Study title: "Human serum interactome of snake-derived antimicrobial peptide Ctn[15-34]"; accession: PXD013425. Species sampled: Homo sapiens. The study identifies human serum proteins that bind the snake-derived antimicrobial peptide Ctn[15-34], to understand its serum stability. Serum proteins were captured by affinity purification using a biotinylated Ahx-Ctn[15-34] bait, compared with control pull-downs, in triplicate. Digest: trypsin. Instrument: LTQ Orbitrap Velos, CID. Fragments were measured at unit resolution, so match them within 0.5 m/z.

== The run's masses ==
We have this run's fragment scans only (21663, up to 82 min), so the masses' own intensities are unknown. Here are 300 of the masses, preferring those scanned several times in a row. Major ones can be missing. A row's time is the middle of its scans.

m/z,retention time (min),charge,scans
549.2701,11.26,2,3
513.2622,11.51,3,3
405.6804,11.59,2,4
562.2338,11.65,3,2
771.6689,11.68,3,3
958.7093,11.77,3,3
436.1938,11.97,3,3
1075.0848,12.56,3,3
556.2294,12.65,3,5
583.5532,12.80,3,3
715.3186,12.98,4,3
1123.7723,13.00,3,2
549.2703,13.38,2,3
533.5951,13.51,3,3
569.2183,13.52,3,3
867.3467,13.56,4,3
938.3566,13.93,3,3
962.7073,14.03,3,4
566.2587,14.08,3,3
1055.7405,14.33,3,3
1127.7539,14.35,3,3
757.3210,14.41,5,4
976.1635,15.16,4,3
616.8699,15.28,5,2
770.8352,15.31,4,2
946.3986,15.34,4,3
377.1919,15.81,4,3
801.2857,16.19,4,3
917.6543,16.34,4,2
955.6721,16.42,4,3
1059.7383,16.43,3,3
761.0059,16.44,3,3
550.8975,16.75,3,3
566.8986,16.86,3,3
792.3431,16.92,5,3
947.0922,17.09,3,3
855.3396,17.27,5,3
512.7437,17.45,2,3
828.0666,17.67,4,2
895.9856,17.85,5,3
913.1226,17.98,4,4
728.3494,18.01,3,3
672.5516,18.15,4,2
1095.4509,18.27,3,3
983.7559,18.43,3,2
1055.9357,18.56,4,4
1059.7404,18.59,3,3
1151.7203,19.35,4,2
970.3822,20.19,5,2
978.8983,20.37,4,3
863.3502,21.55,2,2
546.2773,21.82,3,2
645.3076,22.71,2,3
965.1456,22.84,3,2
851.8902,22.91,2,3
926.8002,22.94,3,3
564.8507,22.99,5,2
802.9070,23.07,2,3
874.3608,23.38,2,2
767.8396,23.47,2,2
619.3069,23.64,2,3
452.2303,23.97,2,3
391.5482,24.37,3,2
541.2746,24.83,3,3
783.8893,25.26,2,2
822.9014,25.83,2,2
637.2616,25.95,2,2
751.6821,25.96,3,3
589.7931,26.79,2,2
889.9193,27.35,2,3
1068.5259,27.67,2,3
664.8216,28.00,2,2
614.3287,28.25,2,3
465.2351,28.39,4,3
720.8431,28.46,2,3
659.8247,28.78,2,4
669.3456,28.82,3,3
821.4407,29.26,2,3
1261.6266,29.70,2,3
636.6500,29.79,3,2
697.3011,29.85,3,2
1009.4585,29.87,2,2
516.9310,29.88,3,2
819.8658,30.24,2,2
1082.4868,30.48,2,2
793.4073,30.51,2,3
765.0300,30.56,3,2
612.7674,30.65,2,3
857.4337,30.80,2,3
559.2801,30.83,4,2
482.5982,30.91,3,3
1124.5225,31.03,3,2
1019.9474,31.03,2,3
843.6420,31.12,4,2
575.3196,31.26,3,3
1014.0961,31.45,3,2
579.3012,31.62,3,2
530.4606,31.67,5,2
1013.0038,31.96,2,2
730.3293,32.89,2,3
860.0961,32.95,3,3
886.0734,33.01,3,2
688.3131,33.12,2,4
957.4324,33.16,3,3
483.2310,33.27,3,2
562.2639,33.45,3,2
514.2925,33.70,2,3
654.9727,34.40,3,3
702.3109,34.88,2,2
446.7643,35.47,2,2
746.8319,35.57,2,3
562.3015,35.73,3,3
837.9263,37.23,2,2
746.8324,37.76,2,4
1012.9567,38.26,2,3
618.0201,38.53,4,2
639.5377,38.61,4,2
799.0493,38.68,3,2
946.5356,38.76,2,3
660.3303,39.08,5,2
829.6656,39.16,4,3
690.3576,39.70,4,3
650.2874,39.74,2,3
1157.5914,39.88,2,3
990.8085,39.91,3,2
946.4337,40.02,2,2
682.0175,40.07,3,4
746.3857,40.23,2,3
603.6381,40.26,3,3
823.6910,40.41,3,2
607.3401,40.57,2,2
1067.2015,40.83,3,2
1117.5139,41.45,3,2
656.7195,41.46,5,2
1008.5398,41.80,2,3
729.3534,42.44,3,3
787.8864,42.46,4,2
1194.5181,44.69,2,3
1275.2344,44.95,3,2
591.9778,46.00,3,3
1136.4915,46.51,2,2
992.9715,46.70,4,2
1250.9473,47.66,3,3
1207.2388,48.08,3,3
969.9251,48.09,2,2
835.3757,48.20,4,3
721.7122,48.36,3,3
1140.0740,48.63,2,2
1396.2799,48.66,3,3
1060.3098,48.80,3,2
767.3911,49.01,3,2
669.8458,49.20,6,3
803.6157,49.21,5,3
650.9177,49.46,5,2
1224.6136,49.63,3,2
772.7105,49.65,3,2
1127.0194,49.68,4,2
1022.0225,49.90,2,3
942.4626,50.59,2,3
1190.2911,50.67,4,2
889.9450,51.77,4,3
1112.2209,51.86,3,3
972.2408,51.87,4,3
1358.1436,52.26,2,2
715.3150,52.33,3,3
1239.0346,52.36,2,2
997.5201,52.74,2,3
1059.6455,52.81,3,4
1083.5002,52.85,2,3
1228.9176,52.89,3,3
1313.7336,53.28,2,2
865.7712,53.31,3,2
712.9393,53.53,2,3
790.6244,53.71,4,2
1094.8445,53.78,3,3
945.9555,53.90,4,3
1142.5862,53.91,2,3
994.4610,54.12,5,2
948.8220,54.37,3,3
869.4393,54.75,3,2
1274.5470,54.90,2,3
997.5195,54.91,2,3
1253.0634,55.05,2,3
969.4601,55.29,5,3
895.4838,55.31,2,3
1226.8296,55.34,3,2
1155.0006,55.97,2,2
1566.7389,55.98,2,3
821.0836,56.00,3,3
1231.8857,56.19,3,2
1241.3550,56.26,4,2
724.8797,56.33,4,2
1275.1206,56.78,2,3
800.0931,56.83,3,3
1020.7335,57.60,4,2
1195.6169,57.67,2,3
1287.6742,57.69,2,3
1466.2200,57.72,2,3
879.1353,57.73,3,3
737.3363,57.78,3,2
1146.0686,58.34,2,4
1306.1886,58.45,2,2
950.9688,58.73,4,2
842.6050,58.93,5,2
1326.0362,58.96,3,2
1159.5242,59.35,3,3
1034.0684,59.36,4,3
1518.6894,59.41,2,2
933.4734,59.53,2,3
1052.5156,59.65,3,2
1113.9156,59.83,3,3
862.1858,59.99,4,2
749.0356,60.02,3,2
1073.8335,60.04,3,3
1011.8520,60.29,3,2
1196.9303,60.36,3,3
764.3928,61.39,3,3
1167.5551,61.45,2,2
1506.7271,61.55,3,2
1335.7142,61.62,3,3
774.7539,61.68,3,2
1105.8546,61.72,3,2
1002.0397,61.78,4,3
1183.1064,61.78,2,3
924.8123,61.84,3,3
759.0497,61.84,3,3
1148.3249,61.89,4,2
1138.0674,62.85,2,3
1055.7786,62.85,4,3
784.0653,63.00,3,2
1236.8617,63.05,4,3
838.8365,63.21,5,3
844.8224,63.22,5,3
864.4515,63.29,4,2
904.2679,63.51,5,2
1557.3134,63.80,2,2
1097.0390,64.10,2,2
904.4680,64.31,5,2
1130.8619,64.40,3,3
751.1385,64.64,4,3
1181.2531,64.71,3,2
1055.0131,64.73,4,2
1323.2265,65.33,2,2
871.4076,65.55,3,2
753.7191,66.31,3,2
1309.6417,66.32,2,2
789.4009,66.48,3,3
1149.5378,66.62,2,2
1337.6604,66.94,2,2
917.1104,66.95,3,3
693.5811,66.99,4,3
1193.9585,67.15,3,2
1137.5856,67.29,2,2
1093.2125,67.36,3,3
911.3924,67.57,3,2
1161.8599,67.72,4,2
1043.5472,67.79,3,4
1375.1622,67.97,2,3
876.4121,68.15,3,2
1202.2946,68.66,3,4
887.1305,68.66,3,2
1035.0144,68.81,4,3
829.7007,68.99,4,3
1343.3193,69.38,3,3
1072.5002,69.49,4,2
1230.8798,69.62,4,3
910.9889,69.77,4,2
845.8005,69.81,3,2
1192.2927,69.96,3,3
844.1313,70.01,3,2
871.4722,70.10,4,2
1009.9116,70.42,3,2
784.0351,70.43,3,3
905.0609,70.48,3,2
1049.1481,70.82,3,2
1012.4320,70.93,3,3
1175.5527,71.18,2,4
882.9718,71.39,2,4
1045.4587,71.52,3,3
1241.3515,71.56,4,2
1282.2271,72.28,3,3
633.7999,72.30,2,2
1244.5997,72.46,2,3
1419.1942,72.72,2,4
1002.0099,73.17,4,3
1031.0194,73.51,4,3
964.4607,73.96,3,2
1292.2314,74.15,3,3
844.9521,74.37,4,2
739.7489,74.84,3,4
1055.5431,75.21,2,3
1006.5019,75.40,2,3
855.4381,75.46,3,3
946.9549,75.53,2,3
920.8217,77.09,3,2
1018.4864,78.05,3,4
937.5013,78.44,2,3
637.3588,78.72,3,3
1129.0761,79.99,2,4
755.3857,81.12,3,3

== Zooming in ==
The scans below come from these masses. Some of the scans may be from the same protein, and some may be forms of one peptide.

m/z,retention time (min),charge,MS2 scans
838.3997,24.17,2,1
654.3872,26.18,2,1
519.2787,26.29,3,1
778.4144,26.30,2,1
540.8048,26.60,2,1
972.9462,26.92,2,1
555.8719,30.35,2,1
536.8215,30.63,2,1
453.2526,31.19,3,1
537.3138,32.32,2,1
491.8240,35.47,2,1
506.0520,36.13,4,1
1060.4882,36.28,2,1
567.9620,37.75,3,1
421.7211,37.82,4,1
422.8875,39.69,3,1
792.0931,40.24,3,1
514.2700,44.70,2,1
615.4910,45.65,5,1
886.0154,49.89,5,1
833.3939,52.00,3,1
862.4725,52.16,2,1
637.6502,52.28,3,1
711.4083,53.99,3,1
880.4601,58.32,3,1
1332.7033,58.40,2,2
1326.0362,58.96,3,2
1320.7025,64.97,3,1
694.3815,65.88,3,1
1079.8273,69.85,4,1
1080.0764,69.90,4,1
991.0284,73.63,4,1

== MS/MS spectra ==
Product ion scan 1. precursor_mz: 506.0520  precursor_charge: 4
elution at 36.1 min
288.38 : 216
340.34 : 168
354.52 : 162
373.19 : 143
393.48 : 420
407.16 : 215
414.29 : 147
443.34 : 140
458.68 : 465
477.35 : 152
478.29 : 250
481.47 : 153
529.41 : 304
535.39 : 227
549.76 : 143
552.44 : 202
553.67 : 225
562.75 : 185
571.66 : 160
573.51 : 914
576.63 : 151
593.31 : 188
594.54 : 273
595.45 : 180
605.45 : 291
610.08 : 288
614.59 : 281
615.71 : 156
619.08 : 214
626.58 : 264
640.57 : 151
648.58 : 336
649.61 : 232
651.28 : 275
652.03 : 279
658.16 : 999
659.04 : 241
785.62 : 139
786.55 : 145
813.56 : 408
Peak labels: 658.16 -> y13++, 458.68 -> b13+++, 393.48 -> y7++, 648.58 -> y6, 529.41 -> b15+++, 614.59 -> y12++, 594.54 -> b5, 535.39 -> y5, 619.08 -> b12++, 562.75 -> b11++, 354.52 -> b6++, 481.47 -> b4, 785.62 -> y7
Match: RPVKLLSGGNTLHLVSTTK (confident)

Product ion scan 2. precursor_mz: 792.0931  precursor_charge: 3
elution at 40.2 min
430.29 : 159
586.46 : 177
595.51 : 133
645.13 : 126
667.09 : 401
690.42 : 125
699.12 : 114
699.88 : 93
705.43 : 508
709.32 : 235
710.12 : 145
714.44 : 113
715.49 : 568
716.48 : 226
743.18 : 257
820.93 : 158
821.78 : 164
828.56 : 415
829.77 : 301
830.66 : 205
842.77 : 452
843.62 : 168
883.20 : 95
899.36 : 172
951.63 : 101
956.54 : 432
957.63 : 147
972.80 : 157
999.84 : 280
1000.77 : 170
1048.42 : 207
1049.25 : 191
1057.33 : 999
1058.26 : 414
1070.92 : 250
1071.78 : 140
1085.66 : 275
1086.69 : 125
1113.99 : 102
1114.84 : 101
Peak labels: 1057.33 -> y19++, 715.49 -> y7, 842.77 -> y15++, 956.54 -> y9, 828.56 -> y8, 667.09 -> y18+++, 999.84 -> y18++, 1085.66 -> y10, 743.18 -> b20+++ or y20+++, 1070.92 -> b19++, 709.32 -> b12++, 716.48 -> y7 isotope, 586.46 -> b10-H2O++, 899.36 -> y16++, 430.29 -> y4, 972.80 -> b17++, 957.63 -> y9 isotope, 595.51 -> b10++, 645.13 -> b11++, 1086.69 -> y10 isotope, 690.42 -> b6, 714.44 -> b19+++, 1113.99 -> y20++ or b20++
Match: FLDSNIKFSHVEKLGNNPVSK selected as M+1 (tentative); else FLDSNIKFSHVEKLGNN(deam)PVSK (doubtful); else FLDSNIKFSHVEKLGN(deam)NPVSK (doubtful)
Deamidation and a 13C precursor both add about 1 Da.

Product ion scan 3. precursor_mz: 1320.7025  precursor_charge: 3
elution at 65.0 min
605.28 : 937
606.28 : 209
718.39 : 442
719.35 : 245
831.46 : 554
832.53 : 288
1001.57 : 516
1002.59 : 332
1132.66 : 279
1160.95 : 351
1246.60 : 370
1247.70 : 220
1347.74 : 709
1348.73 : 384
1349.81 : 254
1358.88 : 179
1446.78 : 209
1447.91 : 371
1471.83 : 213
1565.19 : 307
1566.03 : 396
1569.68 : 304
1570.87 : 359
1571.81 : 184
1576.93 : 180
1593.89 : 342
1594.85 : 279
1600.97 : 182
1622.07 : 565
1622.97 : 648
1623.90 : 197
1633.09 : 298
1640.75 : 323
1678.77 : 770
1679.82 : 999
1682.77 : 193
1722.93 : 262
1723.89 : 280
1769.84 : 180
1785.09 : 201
Peak labels: 605.28 -> y5, 1678.77 -> b32++, 1347.74 -> y12, 1622.07 -> b31++, 831.46 -> y7, 1001.57 -> y9, 718.39 -> y6, 1348.73 -> y12 isotope, 1246.60 -> y11, 1570.87 -> b15 isotope, 1160.95 -> y21++, 1593.89 -> y14, 1002.59 -> y9 isotope, 1640.75 -> b16, 1565.19 -> b30++, 1569.68 -> b15, 832.53 -> y7 isotope, 1723.89 -> y15 isotope, 1594.85 -> y14 isotope, 1132.66 -> y10, 1722.93 -> y15, 719.35 -> y6 isotope, 1247.70 -> y11 isotope, 606.28 -> y5 isotope, 1446.78 -> y13
Match: AGVKLEVANM(ox)QAELVAKPSVSVEFVTNMGIIIPDFAR (fairly confident)

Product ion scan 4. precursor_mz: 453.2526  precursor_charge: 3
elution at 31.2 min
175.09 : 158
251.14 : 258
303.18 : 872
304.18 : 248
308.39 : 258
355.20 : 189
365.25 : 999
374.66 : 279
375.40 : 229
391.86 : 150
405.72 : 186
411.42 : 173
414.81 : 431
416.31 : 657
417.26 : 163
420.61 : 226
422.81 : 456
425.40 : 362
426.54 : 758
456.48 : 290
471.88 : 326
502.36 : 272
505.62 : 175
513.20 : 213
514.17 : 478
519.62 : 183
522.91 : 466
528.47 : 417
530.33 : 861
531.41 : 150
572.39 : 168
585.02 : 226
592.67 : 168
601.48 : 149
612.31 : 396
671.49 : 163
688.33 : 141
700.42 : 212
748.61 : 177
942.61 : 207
Peak labels: 303.18 -> y2, 530.33 -> y4, 416.31 -> y3, 414.81 -> b7++, 528.47 -> b9++, 471.88 -> b8++, 456.48 -> b4, 700.42 -> b6, 942.61 -> b8, 405.72 -> b7-H2O++, 592.67 -> b10++, 417.26 -> y3 isotope, 175.09 -> y1, 531.41 -> y4 isotope
Match: KLTIS(fo)EQNIQR (leaning); else (fo)-KLTISEQNIQR (doubtful); else KLT(fo)ISEQNIQR (doubtful)
Same sequence; the site is what is uncertain.

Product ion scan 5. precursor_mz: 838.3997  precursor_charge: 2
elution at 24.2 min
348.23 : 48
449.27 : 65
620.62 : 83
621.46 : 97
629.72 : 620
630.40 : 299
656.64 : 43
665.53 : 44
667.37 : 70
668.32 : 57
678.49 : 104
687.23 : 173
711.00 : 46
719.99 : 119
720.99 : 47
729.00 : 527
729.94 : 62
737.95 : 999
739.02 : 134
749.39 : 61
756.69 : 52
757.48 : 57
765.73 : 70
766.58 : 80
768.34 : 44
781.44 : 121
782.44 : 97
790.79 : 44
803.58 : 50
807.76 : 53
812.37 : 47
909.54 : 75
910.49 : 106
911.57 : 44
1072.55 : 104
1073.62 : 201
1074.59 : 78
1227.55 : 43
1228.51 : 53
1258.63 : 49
Peak labels: 629.72 -> y11++, 687.23 -> y12++, 781.44 -> y7, 1072.55 -> y9, 620.62 -> y11-H2O++, 909.54 -> y8, 667.37 -> y6, 449.27 -> y4, 749.39 -> b7-H2O, 348.23 -> y3, 1227.55 -> b11
Match: SDTN(deam)GKYKNFATSNK (tentative); else SDTNGKYKN(deam)FATSNK (tentative)
Same sequence; the site is what is uncertain.

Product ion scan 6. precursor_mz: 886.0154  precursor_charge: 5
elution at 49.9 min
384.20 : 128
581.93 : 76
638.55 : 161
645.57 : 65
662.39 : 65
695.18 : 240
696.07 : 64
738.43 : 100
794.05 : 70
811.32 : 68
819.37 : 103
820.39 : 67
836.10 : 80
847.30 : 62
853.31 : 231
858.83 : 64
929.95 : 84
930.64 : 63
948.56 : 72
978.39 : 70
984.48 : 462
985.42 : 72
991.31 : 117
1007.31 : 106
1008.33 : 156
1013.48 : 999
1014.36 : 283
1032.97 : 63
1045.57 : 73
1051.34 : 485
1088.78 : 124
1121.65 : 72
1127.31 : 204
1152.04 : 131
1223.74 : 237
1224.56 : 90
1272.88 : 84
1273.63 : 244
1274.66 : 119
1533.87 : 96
Peak labels: 1013.48 -> y27+++, 984.48 -> y26+++, 695.18 -> b12++, 1223.74 -> y22++, 638.55 -> b11++, 1008.33 -> y9, 1088.78 -> y29+++, 991.31 -> y9-NH3, 738.43 -> b13++, 929.95 -> y25+++, 581.93 -> b10++, 948.56 -> b8, 858.83 -> y23+++
Match: YHM(ox)KADSVVDLLSYNVQGSGETTYDHKNTFTLSC(cam)DGSLR selected as M+1 (leaning)

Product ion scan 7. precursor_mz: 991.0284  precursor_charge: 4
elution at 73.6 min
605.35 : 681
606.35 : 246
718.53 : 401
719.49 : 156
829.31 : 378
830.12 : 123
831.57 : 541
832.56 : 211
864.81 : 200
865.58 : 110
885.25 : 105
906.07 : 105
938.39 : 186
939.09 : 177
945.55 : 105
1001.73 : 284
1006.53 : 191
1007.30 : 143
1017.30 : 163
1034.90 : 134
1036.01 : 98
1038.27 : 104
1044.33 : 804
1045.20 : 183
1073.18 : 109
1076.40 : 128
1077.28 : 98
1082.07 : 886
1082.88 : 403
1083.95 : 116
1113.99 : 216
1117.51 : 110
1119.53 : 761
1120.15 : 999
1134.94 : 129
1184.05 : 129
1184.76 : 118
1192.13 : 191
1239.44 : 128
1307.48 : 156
Peak labels: 1082.07 -> b31+++, 1044.33 -> b30+++, 1119.53 -> b32+++ or b22++, 605.35 -> y5, 831.57 -> y7, 718.53 -> y6, 1001.73 -> y9, 606.35 -> y5 isotope, 832.56 -> y7 isotope, 1006.53 -> b29+++, 1307.48 -> b25++, 719.49 -> y6 isotope, 885.25 -> b17++
Match: AGVKLEVANM(ox)QAELVAKPSVSVEFVTNMGIIIPDFAR selected as M+1 (tentative); else AGVKLEVANM(ox)QAELVAKPSVSVEFVTN(deam)MGIIIPDFAR (doubtful); else AGVKLEVAN(deam)M(ox)QAELVAKPSVSVEFVTNMGIIIPDFAR (doubtful); else AGVKLEVANM(ox)Q(deam)AELVAKPSVSVEFVTNMGIIIPDFAR (doubtful)

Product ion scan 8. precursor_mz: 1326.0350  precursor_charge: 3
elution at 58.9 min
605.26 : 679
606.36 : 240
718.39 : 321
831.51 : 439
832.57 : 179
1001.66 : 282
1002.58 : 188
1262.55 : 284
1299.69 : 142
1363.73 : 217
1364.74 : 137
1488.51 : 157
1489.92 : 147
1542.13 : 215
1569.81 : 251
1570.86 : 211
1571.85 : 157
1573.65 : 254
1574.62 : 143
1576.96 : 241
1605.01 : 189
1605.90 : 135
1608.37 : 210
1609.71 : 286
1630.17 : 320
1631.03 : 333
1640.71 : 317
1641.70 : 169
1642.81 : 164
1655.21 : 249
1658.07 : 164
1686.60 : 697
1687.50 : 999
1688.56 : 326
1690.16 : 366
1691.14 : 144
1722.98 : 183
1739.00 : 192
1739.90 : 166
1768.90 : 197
Compared with scan 3, this peptide measures about 16.00 Da heavier. The peaks in common include that scan's b15, y5, y6, y7 and y9. Moved by the same mass, divided by the ion's charge: scan 3's b30++ to 1573.65, b31++ to 1630.17, b32++ to 1686.60, y11 to 1262.55, y12 to 1363.73.
Peak labels: 1686.60 -> b32++, 605.26 -> y5, 831.51 -> y7, 1690.16 -> y31++, 718.39 -> y6, 1630.17 -> b31++, 1640.71 -> b16 or y30++, 1609.71 -> y14, 1262.55 -> y11, 1001.66 -> y9, 1573.65 -> b30++, 1569.81 -> b15, 606.36 -> y5 isotope, 1363.73 -> y12, 1570.86 -> b15 isotope, 1768.90 -> b17, 1739.00 -> y15, 1605.01 -> y29++, 1002.58 -> y9 isotope, 832.57 -> y7 isotope, 1739.90 -> y15 isotope, 1488.51 -> b28++, 1364.74 -> y12 isotope
Match: AGVKLEVANM(ox)QAELVAKPSVSVEFVTNM(ox)GIIIPDFAR (fairly confident)

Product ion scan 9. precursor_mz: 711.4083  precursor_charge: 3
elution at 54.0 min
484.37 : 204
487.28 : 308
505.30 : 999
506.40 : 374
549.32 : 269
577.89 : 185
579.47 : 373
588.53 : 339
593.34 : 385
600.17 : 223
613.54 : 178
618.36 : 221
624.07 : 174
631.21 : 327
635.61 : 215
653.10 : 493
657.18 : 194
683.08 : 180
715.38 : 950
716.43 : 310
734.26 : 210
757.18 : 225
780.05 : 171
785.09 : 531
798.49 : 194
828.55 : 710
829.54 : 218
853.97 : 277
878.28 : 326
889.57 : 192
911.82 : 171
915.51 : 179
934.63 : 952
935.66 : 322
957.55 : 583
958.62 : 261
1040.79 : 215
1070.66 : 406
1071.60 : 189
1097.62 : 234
Peak labels: 505.30 -> y5, 934.63 -> y17++, 715.38 -> y7, 828.55 -> y8, 957.55 -> y9, 653.10 -> b11++, 1070.66 -> y10, 506.40 -> y5 isotope, 579.47 -> b10-H2O++, 588.53 -> b10++, 878.28 -> y16++, 716.43 -> y7 isotope, 487.28 -> y5-H2O, 853.97 -> b15-H2O++, 958.62 -> y9 isotope, 757.18 -> y14++, 600.17 -> y11++, 618.36 -> y6, 829.54 -> y8 isotope, 734.26 -> b6, 1071.60 -> y10 isotope
Match: YTLNKNSLKIEIPLPFGGK (confident)

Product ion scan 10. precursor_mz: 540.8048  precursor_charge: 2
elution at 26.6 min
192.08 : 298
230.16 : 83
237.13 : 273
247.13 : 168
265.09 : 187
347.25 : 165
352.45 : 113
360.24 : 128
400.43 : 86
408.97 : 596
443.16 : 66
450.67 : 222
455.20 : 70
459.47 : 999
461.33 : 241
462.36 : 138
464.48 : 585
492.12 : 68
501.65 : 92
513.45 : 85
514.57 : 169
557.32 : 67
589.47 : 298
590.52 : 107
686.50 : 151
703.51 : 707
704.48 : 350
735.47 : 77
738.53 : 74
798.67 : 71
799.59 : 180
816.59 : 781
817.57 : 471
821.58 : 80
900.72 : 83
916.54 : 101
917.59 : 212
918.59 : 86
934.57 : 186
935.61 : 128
Peak labels: 459.47 -> y8++, 816.59 -> y7, 703.51 -> y6, 408.97 -> y7++, 817.57 -> y7 isotope, 704.48 -> y6 isotope, 589.47 -> y5, 237.13 -> a2, 461.33 -> y4, 917.59 -> y8, 265.09 -> b2, 934.57 -> b8, 799.59 -> y7-NH3, 247.13 -> b2-H2O, 347.25 -> y3, 686.50 -> y6-NH3, 360.24 -> b3-H2O, 935.61 -> b8 isotope, 352.45 -> y6++, 590.52 -> y5 isotope, 916.54 -> b8-H2O, 918.59 -> y8 isotope, 821.58 -> b7, 798.67 -> y7-H2O, 492.12 -> b4
Match: YTLNKNSLK (confident)

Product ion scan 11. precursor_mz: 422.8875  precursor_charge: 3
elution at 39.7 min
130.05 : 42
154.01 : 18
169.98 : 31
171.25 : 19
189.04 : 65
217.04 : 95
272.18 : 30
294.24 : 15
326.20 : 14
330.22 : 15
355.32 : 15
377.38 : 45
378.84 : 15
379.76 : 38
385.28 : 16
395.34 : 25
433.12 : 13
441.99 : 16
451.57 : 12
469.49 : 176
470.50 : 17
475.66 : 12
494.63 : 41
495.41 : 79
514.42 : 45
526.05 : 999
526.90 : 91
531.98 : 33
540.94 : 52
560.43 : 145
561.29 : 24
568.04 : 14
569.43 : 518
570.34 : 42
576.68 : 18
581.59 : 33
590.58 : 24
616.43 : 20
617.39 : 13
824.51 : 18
Peak labels: 526.05 -> y9++, 469.49 -> y8++, 560.43 -> b10++, 217.04 -> b2, 189.04 -> a2, 514.42 -> b5, 377.38 -> y6++, 581.59 -> y10-H2O++, 590.58 -> y10++, 616.43 -> y5, 824.51 -> y7
Match: SEILAHWS(fo)PAK (leaning)

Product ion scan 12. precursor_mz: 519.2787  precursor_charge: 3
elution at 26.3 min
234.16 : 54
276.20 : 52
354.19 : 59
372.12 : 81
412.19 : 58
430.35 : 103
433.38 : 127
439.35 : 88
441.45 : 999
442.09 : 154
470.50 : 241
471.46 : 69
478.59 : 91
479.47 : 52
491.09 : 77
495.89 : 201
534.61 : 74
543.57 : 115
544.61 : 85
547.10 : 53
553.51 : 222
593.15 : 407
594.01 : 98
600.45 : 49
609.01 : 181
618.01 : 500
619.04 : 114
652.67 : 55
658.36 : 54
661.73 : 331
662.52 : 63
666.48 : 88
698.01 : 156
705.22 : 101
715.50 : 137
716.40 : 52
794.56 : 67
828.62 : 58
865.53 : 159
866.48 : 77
Peak labels: 593.15 -> y11++, 661.73 -> y12++, 715.50 -> y7, 543.57 -> y10++, 430.35 -> y4, 705.22 -> y13++, 372.12 -> b3, 354.19 -> b3-H2O, 828.62 -> y8, 234.16 -> y2, 658.36 -> y6, 716.40 -> y7 isotope, 600.45 -> b5
Match: FSHVEKLGNNPVSK (confident)

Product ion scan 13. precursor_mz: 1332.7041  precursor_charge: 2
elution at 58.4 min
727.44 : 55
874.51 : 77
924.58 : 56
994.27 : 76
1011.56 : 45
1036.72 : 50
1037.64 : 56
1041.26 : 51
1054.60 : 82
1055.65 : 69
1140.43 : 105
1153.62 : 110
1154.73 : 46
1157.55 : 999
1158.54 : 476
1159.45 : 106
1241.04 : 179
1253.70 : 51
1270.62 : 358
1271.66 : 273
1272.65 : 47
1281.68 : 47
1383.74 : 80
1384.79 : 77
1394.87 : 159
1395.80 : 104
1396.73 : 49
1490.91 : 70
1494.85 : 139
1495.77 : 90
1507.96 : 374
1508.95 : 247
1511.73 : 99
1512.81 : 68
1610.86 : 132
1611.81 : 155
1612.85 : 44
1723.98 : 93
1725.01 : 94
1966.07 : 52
Peak labels: 1157.55 -> y9, 1158.54 -> y9 isotope, 1507.96 -> b14, 1270.62 -> y10, 1271.66 -> y10 isotope, 1508.95 -> b14 isotope, 1241.04 -> y21++, 1394.87 -> b13, 1611.81 -> y13 isotope, 1494.85 -> y12-NH3, 1610.86 -> y13, 1153.62 -> b11, 1395.80 -> b13 isotope, 1511.73 -> y12, 1725.01 -> y14 isotope, 1723.98 -> y14, 1495.77 -> y12-NH3 isotope, 1054.60 -> b10, 1383.74 -> y11, 874.51 -> y7, 1384.79 -> y11 isotope, 1490.91 -> b14-NH3, 1055.65 -> b10 isotope, 1512.81 -> y12 isotope, 924.58 -> b9-NH3, 1037.64 -> b10-NH3, 727.44 -> y6-H2O, 1966.07 -> y16, 1036.72 -> b10-H2O, 1281.68 -> b12, 1154.73 -> b11 isotope
Match: SPSQADINKIVQILPWEQNEQVK (fairly confident)

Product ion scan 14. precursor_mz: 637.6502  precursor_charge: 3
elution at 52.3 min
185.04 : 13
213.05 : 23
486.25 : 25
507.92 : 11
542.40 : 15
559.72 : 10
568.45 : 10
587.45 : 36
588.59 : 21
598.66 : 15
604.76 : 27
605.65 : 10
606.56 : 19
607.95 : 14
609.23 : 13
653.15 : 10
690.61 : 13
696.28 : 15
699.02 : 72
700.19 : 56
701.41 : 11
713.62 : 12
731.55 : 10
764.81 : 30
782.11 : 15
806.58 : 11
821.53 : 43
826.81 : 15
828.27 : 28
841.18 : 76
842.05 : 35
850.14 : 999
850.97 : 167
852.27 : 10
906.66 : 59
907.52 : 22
Peak labels: 850.14 -> y15++, 699.02 -> y12++, 906.66 -> y16++, 821.53 -> y14++, 587.45 -> y5, 764.81 -> y13++, 828.27 -> y7, 486.25 -> y4, 213.05 -> b2
Match: VIGNMGQTMEQLTPELK and a sodium ion in place of a proton (+21.982 Da), position not fixed by the fragments (fairly confident)

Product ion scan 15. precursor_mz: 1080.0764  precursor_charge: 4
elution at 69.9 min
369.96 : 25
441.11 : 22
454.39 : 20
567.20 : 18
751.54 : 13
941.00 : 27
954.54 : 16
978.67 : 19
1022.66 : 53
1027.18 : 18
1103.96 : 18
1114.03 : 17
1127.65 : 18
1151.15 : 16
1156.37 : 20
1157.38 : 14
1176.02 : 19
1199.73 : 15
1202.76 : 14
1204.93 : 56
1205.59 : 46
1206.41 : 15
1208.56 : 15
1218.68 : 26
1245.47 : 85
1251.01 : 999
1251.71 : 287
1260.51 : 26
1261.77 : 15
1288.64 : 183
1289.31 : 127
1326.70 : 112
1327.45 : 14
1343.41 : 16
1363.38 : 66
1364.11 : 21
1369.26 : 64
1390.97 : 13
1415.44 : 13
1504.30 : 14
Peak labels: 1251.01 -> y32+++, 1288.64 -> y33+++, 941.00 -> y25-H2O+++, 1218.68 -> y31+++, 454.39 -> b4
Match: IVQILPWEQNEQVKNFVASHIANILNSEELDIQDLKK selected as M+1 (doubtful); else IVQILPWEQN(deam)EQVKNFVASHIANILNSEELDIQDLKK (doubtful); else IVQILPWEQNEQVKNFVASHIANILN(deam)SEELDIQDLKK (doubtful); else IVQILPWEQNEQVKNFVASHIAN(deam)ILNSEELDIQDLKK (doubtful)

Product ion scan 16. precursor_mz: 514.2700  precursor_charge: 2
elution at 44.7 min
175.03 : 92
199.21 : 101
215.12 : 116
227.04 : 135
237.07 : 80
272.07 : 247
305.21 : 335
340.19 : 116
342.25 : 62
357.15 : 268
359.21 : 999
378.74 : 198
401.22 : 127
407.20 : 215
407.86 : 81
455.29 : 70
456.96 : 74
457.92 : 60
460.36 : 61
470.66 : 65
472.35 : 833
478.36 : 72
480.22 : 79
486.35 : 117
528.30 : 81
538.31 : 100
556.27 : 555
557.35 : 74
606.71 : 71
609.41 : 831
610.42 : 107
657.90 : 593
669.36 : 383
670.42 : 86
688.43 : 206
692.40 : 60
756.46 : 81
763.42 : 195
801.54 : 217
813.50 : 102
Peak labels: 359.21 -> y3, 472.35 -> y4, 609.41 -> y5, 556.27 -> b5, 669.36 -> b6, 305.21 -> y5++, 272.07 -> b3, 407.20 -> y7++, 378.74 -> y6++, 401.22 -> b4-H2O, 215.12 -> b2, 610.42 -> y5 isotope, 813.50 -> y7, 538.31 -> b5-H2O, 175.03 -> y1, 670.42 -> b6 isotope, 756.46 -> y6, 528.30 -> a5, 557.35 -> b5 isotope, 456.96 -> y8++, 455.29 -> y4-NH3, 342.25 -> y3-NH3
Match: S(fo)VGFHLPSR (tentative); else (fo)-SVGFHLPSR (tentative)
Same sequence; the site is what is uncertain.

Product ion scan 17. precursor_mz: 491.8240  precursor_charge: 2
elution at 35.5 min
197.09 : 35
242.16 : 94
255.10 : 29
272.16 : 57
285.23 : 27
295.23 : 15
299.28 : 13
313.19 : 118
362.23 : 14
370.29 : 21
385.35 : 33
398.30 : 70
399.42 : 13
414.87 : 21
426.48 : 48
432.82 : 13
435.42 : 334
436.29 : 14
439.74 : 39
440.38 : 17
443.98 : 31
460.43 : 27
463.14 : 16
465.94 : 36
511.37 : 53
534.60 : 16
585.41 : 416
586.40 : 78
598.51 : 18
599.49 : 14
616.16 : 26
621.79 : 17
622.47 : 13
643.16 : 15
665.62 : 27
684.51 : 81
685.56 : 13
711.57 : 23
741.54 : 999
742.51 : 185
Peak labels: 741.54 -> y7, 585.41 -> y5, 435.42 -> y8++, 742.51 -> y7 isotope, 242.16 -> b2, 684.51 -> y6, 586.40 -> y5 isotope, 398.30 -> b4, 272.16 -> y2, 511.37 -> b5, 385.35 -> y3, 255.10 -> y2-NH3, 711.57 -> b7, 370.29 -> a4, 685.56 -> y6 isotope, 399.42 -> b4 isotope
Match: IKGVISIPR (confident)

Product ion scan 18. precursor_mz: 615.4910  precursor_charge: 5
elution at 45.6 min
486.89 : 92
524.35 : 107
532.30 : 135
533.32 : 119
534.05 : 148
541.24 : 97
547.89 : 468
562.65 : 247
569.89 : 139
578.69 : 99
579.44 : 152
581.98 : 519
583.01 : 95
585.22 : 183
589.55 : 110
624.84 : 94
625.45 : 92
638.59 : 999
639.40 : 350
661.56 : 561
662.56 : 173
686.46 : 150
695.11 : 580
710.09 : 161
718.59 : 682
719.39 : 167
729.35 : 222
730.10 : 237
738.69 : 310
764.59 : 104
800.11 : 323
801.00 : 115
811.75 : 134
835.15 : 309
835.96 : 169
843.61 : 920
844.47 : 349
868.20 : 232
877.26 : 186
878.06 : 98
Peak labels: 638.59 -> b11++, 843.61 -> y15++, 718.59 -> y13++, 695.11 -> b12++, 661.56 -> y12++, 581.98 -> b10++, 547.89 -> y10++, 800.11 -> y14++, 738.69 -> b13++, 877.26 -> b15++, 524.35 -> b9++
Match: YHM(ox)KADSVVDLLSYNVQGSGETTYDHK (fairly confident)

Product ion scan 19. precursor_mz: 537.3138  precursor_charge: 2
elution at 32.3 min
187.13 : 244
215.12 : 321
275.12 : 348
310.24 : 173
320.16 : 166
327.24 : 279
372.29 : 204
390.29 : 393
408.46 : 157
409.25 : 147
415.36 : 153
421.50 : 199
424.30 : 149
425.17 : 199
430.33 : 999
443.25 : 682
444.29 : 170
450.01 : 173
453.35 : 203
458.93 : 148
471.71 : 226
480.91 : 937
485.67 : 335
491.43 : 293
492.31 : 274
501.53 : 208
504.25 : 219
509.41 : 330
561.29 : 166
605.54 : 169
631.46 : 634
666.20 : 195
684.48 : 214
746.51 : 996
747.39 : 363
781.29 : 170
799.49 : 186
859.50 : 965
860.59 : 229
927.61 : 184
Peak labels: 430.33 -> y7++, 746.51 -> y6, 859.50 -> y7, 480.91 -> y8++, 443.25 -> b4, 631.46 -> y5, 390.29 -> y3, 747.39 -> y6 isotope, 275.12 -> y2, 215.12 -> b2, 187.13 -> a2, 860.59 -> y7 isotope, 684.48 -> b6, 372.29 -> y3-H2O, 425.17 -> b4-H2O, 799.49 -> b7, 927.61 -> b8, 310.24 -> b3-H2O, 781.29 -> b7-H2O, 444.29 -> b4 isotope
Match: LTLDIQN(deam)KK (confident)

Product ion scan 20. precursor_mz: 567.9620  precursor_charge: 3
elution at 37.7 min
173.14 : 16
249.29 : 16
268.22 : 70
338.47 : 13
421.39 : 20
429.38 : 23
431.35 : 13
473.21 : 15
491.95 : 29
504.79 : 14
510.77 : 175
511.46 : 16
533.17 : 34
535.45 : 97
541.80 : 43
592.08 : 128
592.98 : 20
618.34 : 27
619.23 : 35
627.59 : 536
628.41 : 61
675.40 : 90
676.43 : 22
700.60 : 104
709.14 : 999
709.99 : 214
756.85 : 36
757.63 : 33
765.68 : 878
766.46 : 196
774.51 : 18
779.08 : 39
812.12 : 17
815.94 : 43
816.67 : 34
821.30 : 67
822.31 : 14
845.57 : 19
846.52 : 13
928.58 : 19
Peak labels: 709.14 -> y12++, 765.68 -> y13++, 627.59 -> y11++, 510.77 -> y13+++, 592.08 -> y10++, 535.45 -> y9++, 675.40 -> y5, 268.22 -> b3-H2O, 815.94 -> y14++, 491.95 -> y8++, 618.34 -> y11-H2O++, 676.43 -> y5 isotope, 928.58 -> b9
Match: ATLYALSHAVNNYHK (confident)

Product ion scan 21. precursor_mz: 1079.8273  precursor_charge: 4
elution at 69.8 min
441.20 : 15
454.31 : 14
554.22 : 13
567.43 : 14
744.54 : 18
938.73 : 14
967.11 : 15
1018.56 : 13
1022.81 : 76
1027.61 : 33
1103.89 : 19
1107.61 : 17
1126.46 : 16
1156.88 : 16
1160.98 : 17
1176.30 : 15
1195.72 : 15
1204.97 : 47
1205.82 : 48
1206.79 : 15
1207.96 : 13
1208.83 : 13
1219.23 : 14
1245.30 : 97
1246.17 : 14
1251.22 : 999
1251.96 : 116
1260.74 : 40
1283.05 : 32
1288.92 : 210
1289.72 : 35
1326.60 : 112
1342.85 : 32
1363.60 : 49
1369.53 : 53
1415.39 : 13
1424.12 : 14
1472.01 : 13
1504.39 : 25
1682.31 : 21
Peak labels: none made
Match: IVQILPWEQNEQVKNFVASHIANILNSEELDIQDLKK (tentative)

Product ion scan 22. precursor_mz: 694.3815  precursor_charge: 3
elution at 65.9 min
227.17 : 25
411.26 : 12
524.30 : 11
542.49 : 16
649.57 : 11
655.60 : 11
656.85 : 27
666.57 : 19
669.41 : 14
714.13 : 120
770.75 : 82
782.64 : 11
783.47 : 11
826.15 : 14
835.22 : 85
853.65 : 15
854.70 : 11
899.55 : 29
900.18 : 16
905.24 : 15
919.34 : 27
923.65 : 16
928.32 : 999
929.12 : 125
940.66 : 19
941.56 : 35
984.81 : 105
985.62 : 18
Peak labels: 928.32 -> y17++, 714.13 -> y13++, 984.81 -> y18++, 835.22 -> y15++, 770.75 -> y14++, 899.55 -> y16++, 656.85 -> y18+++, 919.34 -> y17-H2O++, 227.17 -> b2
Match: ILGEELGFAS(fo)LHDLQLLGK (doubtful)

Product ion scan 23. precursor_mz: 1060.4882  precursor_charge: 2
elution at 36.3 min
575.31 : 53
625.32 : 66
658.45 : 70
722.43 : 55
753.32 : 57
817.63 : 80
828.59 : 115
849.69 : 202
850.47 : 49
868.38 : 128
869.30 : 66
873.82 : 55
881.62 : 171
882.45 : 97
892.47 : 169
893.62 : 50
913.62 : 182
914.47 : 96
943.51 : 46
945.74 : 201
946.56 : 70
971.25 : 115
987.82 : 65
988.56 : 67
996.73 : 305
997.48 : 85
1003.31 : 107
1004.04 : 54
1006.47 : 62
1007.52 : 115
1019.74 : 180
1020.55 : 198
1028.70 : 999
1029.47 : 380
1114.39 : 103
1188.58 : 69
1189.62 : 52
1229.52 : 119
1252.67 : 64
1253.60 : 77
Peak labels: 945.74 -> y16++, 881.62 -> y15++, 892.47 -> y8, 868.38 -> b7, 1003.31 -> y17++, 1114.39 -> b9, 988.56 -> y9-H2O, 625.32 -> b5, 869.30 -> b7 isotope, 1252.67 -> y11, 1006.47 -> y9, 753.32 -> b6, 722.43 -> y6, 575.31 -> y5, 893.62 -> y8 isotope
Match: DDKHEQDM(ox)VNGIM(ox)LSVEK (confident)

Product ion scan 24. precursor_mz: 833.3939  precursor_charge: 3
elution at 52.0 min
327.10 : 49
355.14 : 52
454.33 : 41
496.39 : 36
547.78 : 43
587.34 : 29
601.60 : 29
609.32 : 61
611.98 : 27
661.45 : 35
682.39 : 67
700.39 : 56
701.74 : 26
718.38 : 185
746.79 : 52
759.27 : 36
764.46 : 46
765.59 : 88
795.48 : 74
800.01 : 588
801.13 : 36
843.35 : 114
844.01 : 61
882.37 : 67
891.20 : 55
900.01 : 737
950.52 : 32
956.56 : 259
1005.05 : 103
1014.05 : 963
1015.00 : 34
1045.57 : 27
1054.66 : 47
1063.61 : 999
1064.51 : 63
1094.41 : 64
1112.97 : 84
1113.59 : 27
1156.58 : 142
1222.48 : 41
Relative to scan 18, the neutral mass is about 575.26 Da lighter. The peaks in common include that scan's y10++, y12++, y13++, y14++ and y15++.
Peak labels: 1063.61 -> b10 or y19++, 1014.05 -> y18++, 900.01 -> y16++, 800.01 -> y14++, 956.56 -> y17++, 718.38 -> y13++, 1156.58 -> y21++, 843.35 -> y15++, 1005.05 -> y18-H2O++, 1112.97 -> y20++, 795.48 -> b8-H2O, 682.39 -> b7-H2O, 1094.41 -> y10, 700.39 -> b7, 355.14 -> b4-H2O, 1054.66 -> y19-H2O++, 764.46 -> y6, 547.78 -> y10++, 1222.48 -> y11, 454.33 -> b5-H2O, 661.45 -> y12++, 950.52 -> y8, 587.34 -> b6, 611.98 -> y11++, 1045.57 -> b10-H2O
Match: ADSVVDLLSYNVQGSGETTYDHK (confident)

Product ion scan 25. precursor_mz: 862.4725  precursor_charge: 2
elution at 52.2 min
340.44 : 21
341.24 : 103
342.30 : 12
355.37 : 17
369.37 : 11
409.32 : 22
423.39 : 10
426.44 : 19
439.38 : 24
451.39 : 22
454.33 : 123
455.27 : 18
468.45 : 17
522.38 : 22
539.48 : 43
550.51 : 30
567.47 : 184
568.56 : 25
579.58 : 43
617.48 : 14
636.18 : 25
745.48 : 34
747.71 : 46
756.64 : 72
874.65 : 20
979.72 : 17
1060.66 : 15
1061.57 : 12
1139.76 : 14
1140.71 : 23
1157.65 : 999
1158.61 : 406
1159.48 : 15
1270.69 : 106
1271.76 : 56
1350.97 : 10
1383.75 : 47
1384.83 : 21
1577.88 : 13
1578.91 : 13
Relative to scan 13, this peptide measures about 940.46 Da lighter. Recurring here: scan 13's y9, y10 and y11. Shifted by that mass: that scan's b12 to 341.24 (b3 here), b13 to 454.33 (b4 here), b14 to 567.47 (b5 here).
Peak labels: 1157.65 -> y9, 1158.61 -> y9 isotope, 567.47 -> b5, 454.33 -> b4, 1270.69 -> y10, 341.24 -> b3, 756.64 -> y12++, 1271.76 -> y10 isotope, 1383.75 -> y11, 539.48 -> a5, 579.58 -> y9++, 745.48 -> y6, 550.51 -> b5-NH3, 568.56 -> b5 isotope, 636.18 -> y10++, 1140.71 -> y9-NH3, 1384.83 -> y11 isotope, 455.27 -> b4 isotope, 1578.91 -> b13 isotope, 1577.88 -> b13
Match: IVQILPWEQNEQVK (confident)

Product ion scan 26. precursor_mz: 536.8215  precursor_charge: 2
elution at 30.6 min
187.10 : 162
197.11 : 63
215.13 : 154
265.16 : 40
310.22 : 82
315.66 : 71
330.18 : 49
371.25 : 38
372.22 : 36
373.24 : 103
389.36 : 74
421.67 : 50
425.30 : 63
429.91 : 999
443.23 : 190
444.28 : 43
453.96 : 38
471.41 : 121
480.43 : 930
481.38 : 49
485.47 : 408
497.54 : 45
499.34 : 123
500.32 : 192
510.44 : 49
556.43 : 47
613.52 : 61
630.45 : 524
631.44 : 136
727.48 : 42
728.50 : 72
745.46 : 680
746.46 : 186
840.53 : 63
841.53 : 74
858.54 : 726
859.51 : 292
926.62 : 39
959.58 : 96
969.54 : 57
Relative to scan 19, the neutral mass is about 0.98 Da lighter. Shared peaks include scan 19's b2, b4, y7++ and y8++.
Peak labels: 429.91 -> y7++, 480.43 -> y8++, 858.54 -> y7, 745.46 -> y6, 630.45 -> y5, 859.51 -> y7 isotope, 500.32 -> y4-NH3, 443.23 -> b4, 746.46 -> y6 isotope, 187.10 -> a2, 215.13 -> b2, 631.44 -> y5 isotope, 499.34 -> y4-H2O, 471.41 -> y8-H2O++, 373.24 -> y6++, 959.58 -> y8, 310.22 -> b3-H2O, 841.53 -> y7-NH3, 389.36 -> y3, 728.50 -> y6-NH3, 315.66 -> y5++, 840.53 -> y7-H2O, 197.11 -> b2-H2O, 425.30 -> b4-H2O, 613.52 -> y5-NH3, 556.43 -> b5, 444.28 -> b4 isotope, 727.48 -> y6-H2O, 926.62 -> b8, 371.25 -> y3-H2O
Match: LTLDIQNKK (confident)

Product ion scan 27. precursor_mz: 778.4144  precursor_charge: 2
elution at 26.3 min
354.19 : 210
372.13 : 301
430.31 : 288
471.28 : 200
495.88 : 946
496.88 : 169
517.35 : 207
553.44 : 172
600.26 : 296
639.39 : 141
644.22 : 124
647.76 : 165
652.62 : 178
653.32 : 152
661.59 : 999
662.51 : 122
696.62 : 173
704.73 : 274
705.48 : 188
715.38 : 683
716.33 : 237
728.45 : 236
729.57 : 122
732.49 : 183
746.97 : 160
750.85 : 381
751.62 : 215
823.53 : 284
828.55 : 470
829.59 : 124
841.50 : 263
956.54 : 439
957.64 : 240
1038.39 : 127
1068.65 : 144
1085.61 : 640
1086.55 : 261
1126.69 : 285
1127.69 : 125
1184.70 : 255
Same neutral mass as scan 12, in a different charge state and at about the same time. Shared peaks include that scan's b3, b5, y4, y7, y8 and y12++.
Peak labels: 661.59 -> y12++, 715.38 -> y7, 1085.61 -> y10, 828.55 -> y8, 956.54 -> y9, 372.13 -> b3, 600.26 -> b5, 430.31 -> y4, 1126.69 -> b10, 823.53 -> b7-H2O, 841.50 -> b7, 1086.55 -> y10 isotope, 1184.70 -> y11, 957.64 -> y9 isotope, 716.33 -> y7 isotope, 728.45 -> b6, 354.19 -> b3-H2O, 471.28 -> b4, 1068.65 -> y10-NH3, 1127.69 -> b10 isotope, 829.59 -> y8 isotope, 729.57 -> b6 isotope
Match: FSHVEKLGNNPVSK (confident)

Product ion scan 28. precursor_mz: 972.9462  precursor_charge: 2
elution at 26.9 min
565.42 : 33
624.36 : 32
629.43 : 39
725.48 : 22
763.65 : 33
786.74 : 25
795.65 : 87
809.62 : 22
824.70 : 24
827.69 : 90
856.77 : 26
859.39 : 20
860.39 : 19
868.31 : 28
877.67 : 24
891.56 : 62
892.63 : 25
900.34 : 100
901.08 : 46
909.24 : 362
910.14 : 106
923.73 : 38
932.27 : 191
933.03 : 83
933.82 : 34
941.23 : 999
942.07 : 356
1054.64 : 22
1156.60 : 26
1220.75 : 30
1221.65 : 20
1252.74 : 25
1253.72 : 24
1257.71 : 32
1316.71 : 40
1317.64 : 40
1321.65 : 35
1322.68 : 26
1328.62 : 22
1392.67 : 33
Peak labels: 900.34 -> b15++, 827.69 -> y14++, 795.65 -> b7-NH3, 1317.64 -> b11 isotope, 1316.71 -> b11, 629.43 -> y5, 1321.65 -> y11, 1392.67 -> y12, 624.36 -> b5, 1220.75 -> y10, 1322.68 -> y11 isotope, 725.48 -> b6, 1054.64 -> b9, 1221.65 -> y10 isotope
Match: YKNFATSNKM(ox)DM(ox)TFSK (confident)

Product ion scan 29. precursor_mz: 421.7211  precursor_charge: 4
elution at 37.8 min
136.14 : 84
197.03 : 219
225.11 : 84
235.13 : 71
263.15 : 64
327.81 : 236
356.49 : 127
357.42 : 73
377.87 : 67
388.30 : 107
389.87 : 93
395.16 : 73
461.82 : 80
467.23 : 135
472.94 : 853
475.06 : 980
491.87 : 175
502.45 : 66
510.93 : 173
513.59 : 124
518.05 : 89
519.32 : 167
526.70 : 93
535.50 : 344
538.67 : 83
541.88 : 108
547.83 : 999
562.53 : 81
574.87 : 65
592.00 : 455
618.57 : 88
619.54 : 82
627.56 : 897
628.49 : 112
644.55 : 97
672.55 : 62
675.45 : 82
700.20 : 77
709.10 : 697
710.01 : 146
Against scan 20, the neutral mass is about 18.01 Da lighter. Recurring here: that scan's y5, y8++, y9++, y10++, y11++, y12++ and y13+++.
Peak labels: 627.56 -> y11++, 472.94 -> y12+++, 709.10 -> y12++, 592.00 -> y10++, 535.50 -> y9++, 491.87 -> y8++, 510.93 -> y13+++, 513.59 -> b14+++, 136.14 -> imm. Y, 538.67 -> y14+++, 675.45 -> y5, 562.53 -> b11++, 395.16 -> y10+++, 502.45 -> b5
Match: AT(-h2o)LYALSHAVNNYHK (fairly confident)

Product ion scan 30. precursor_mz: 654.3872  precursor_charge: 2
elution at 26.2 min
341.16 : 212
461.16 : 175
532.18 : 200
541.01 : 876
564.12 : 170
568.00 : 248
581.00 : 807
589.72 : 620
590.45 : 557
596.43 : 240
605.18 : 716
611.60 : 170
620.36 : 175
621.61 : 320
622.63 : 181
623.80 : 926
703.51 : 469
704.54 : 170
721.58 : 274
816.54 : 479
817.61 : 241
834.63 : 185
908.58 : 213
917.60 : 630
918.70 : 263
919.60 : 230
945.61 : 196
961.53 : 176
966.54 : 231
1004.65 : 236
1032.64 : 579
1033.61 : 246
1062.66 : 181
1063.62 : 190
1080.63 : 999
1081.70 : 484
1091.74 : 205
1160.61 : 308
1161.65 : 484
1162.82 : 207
Compared with scan 10, the neutral mass is about 227.16 Da heavier. Shared peaks include that scan's y4, y5, y6, y7 and y8. Moved by the same mass: scan 10's b8 to 1161.65 (b10 here).
Peak labels: 1080.63 -> y9, 541.01 -> y9++, 605.18 -> y10++ or b5, 917.60 -> y8, 589.72 -> y5, 1081.70 -> y9 isotope, 1161.65 -> b10, 816.54 -> y7, 703.51 -> y6, 918.70 -> y8 isotope, 817.61 -> y7 isotope, 1162.82 -> b10 isotope, 1063.62 -> y9-NH3, 1062.66 -> y9-H2O, 961.53 -> b8, 461.16 -> y4, 704.54 -> y6 isotope
Match: VKYTLNKNSLK (confident)

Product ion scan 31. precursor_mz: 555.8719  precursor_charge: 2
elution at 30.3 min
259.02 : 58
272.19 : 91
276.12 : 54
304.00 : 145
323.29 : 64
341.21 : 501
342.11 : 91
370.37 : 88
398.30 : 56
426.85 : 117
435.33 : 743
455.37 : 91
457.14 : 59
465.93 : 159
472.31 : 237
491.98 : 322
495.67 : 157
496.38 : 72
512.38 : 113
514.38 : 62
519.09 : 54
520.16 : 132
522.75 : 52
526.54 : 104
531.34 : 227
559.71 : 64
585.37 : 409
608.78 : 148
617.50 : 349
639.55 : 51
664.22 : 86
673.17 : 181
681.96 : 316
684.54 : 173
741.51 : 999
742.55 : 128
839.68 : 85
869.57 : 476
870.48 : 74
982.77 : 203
Compared with scan 17, the neutral mass is about 128.10 Da heavier. Recurring here: that scan's y2, y5, y6, y7 and y8++. Moved by the same mass: that scan's b2 to 370.37 (b3 here), b4 to 526.54 (b5 here), b5 to 639.55 (b6 here), b7 to 839.68 (b8 here).
Peak labels: 741.51 -> y7, 435.33 -> y8++, 869.57 -> y8, 585.37 -> y5, 491.98 -> y9++, 472.31 -> y4, 982.77 -> y9, 684.54 -> y6, 742.55 -> y7 isotope, 526.54 -> b5, 272.19 -> y2, 455.37 -> y4-NH3, 370.37 -> b3, 839.68 -> b8, 870.48 -> y8 isotope, 639.55 -> b6
Match: KIKGVISIPR (confident)

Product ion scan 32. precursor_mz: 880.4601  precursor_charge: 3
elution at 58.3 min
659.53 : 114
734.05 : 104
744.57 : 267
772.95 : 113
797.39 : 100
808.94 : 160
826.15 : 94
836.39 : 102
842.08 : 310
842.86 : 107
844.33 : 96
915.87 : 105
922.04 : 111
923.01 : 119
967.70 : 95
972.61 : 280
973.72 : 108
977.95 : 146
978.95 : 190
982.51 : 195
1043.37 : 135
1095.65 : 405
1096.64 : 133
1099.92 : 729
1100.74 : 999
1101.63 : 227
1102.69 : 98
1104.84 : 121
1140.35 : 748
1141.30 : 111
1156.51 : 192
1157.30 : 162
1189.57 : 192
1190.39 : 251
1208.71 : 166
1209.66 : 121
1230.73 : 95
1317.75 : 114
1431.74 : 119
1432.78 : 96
Peak labels: 1140.35 -> y20++, 1095.65 -> b10, 972.61 -> y8, 744.57 -> y6, 1101.63 -> y9, 982.51 -> b9, 1189.57 -> y21++, 1208.71 -> b11, 1096.64 -> b10 isotope, 1104.84 -> y19++, 1209.66 -> b11 isotope, 1431.74 -> y12, 659.53 -> y11++, 1317.75 -> y11, 772.95 -> y13++, 922.04 -> y16++, 973.72 -> y8 isotope, 797.39 -> b7, 1102.69 -> y9 isotope, 1432.78 -> y12 isotope, 1230.73 -> y10
Match: NFVAS(fo)HIANILNSEELDIQDLKK (fairly confident)

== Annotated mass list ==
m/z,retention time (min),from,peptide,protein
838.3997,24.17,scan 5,SDTN(deam)GKYKNFATSNK (site uncertain),APOB
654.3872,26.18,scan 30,VKYTLNKNSLK,APOB
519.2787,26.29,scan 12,FSHVEKLGNNPVSK,APOB
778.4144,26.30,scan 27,FSHVEKLGNNPVSK,APOB
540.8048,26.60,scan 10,YTLNKNSLK,APOB
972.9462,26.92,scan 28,YKNFATSNKM(ox)DM(ox)TFSK,APOB
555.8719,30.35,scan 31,KIKGVISIPR,APOB
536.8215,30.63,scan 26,LTLDIQNKK,APOB
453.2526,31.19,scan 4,KLTIS(fo)EQNIQR (site uncertain),APOB
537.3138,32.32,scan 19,LTLDIQN(deam)KK,APOB
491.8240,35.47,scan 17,IKGVISIPR,APOB
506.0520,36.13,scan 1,RPVKLLSGGNTLHLVSTTK,APOB
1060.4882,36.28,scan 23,DDKHEQDM(ox)VNGIM(ox)LSVEK,APOB
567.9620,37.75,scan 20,ATLYALSHAVNNYHK,APOB
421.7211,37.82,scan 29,AT(-h2o)LYALSHAVNNYHK,APOB
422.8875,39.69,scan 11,SEILAHWS(fo)PAK (uncertain),"APOB, if the peptide is right"
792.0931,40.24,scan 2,FLDSNIKFSHVEKLGNNPVSK selected as M+1 (uncertain),APOB
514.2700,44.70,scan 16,S(fo)VGFHLPSR (site uncertain),APOB
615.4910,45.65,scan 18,YHM(ox)KADSVVDLLSYNVQGSGETTYDHK,APOB
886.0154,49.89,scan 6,YHM(ox)KADSVVDLLSYNVQGSGETTYDHKNTFTLSC(cam)DGSLR selected as M+1 (uncertain),"APOB, if the peptide is right"
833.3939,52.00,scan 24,ADSVVDLLSYNVQGSGETTYDHK,APOB
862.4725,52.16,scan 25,IVQILPWEQNEQVK,APOB
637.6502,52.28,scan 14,"VIGNMGQTMEQLTPELK and a sodium ion in place of a proton (+21.982 Da), position not fixed by the fragments",APOB
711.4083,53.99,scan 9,YTLNKNSLKIEIPLPFGGK,APOB
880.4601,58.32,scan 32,NFVAS(fo)HIANILNSEELDIQDLKK,APOB
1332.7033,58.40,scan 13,SPSQADINKIVQILPWEQNEQVK,APOB
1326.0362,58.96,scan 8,AGVKLEVANM(ox)QAELVAKPSVSVEFVTNM(ox)GIIIPDFAR,APOB
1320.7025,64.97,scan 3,AGVKLEVANM(ox)QAELVAKPSVSVEFVTNMGIIIPDFAR,APOB
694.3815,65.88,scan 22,ILGEELGFAS(fo)LHDLQLLGK (only a guess),"APOB, if the peptide is right"
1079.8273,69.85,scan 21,IVQILPWEQNEQVKNFVASHIANILNSEELDIQDLKK (uncertain),"APOB, if the peptide is right"
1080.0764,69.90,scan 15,IVQILPWEQNEQVKNFVASHIANILNSEELDIQDLKK selected as M+1 (only a guess),"APOB, if the peptide is right"
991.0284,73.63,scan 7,AGVKLEVANM(ox)QAELVAKPSVSVEFVTNMGIIIPDFAR selected as M+1 (only a guess),"APOB, if the peptide is right"

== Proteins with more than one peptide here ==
- Scans 1, 2, 3, 4, 5, 8, 9, 10, 12, 13, 14, 16, 17, 18, 19, 20, 23, 24, 25, 26, 27, 28, 29, 30, 31 and 32: 22 peptides of Apolipoprotein B-100 (APOB, P04114). These scans cover residues 334-344, 440-454, 491-507, 568-613, 743-760, 860-896, 931-949, 1092-1100, 1119-1128, 1285-1305, 1325-1333, 1389-1415, 1430-1450 and 1572-1593 of its 4563 residues. Scans 6, 7, 11, 15, 21 and 22 may belong here too.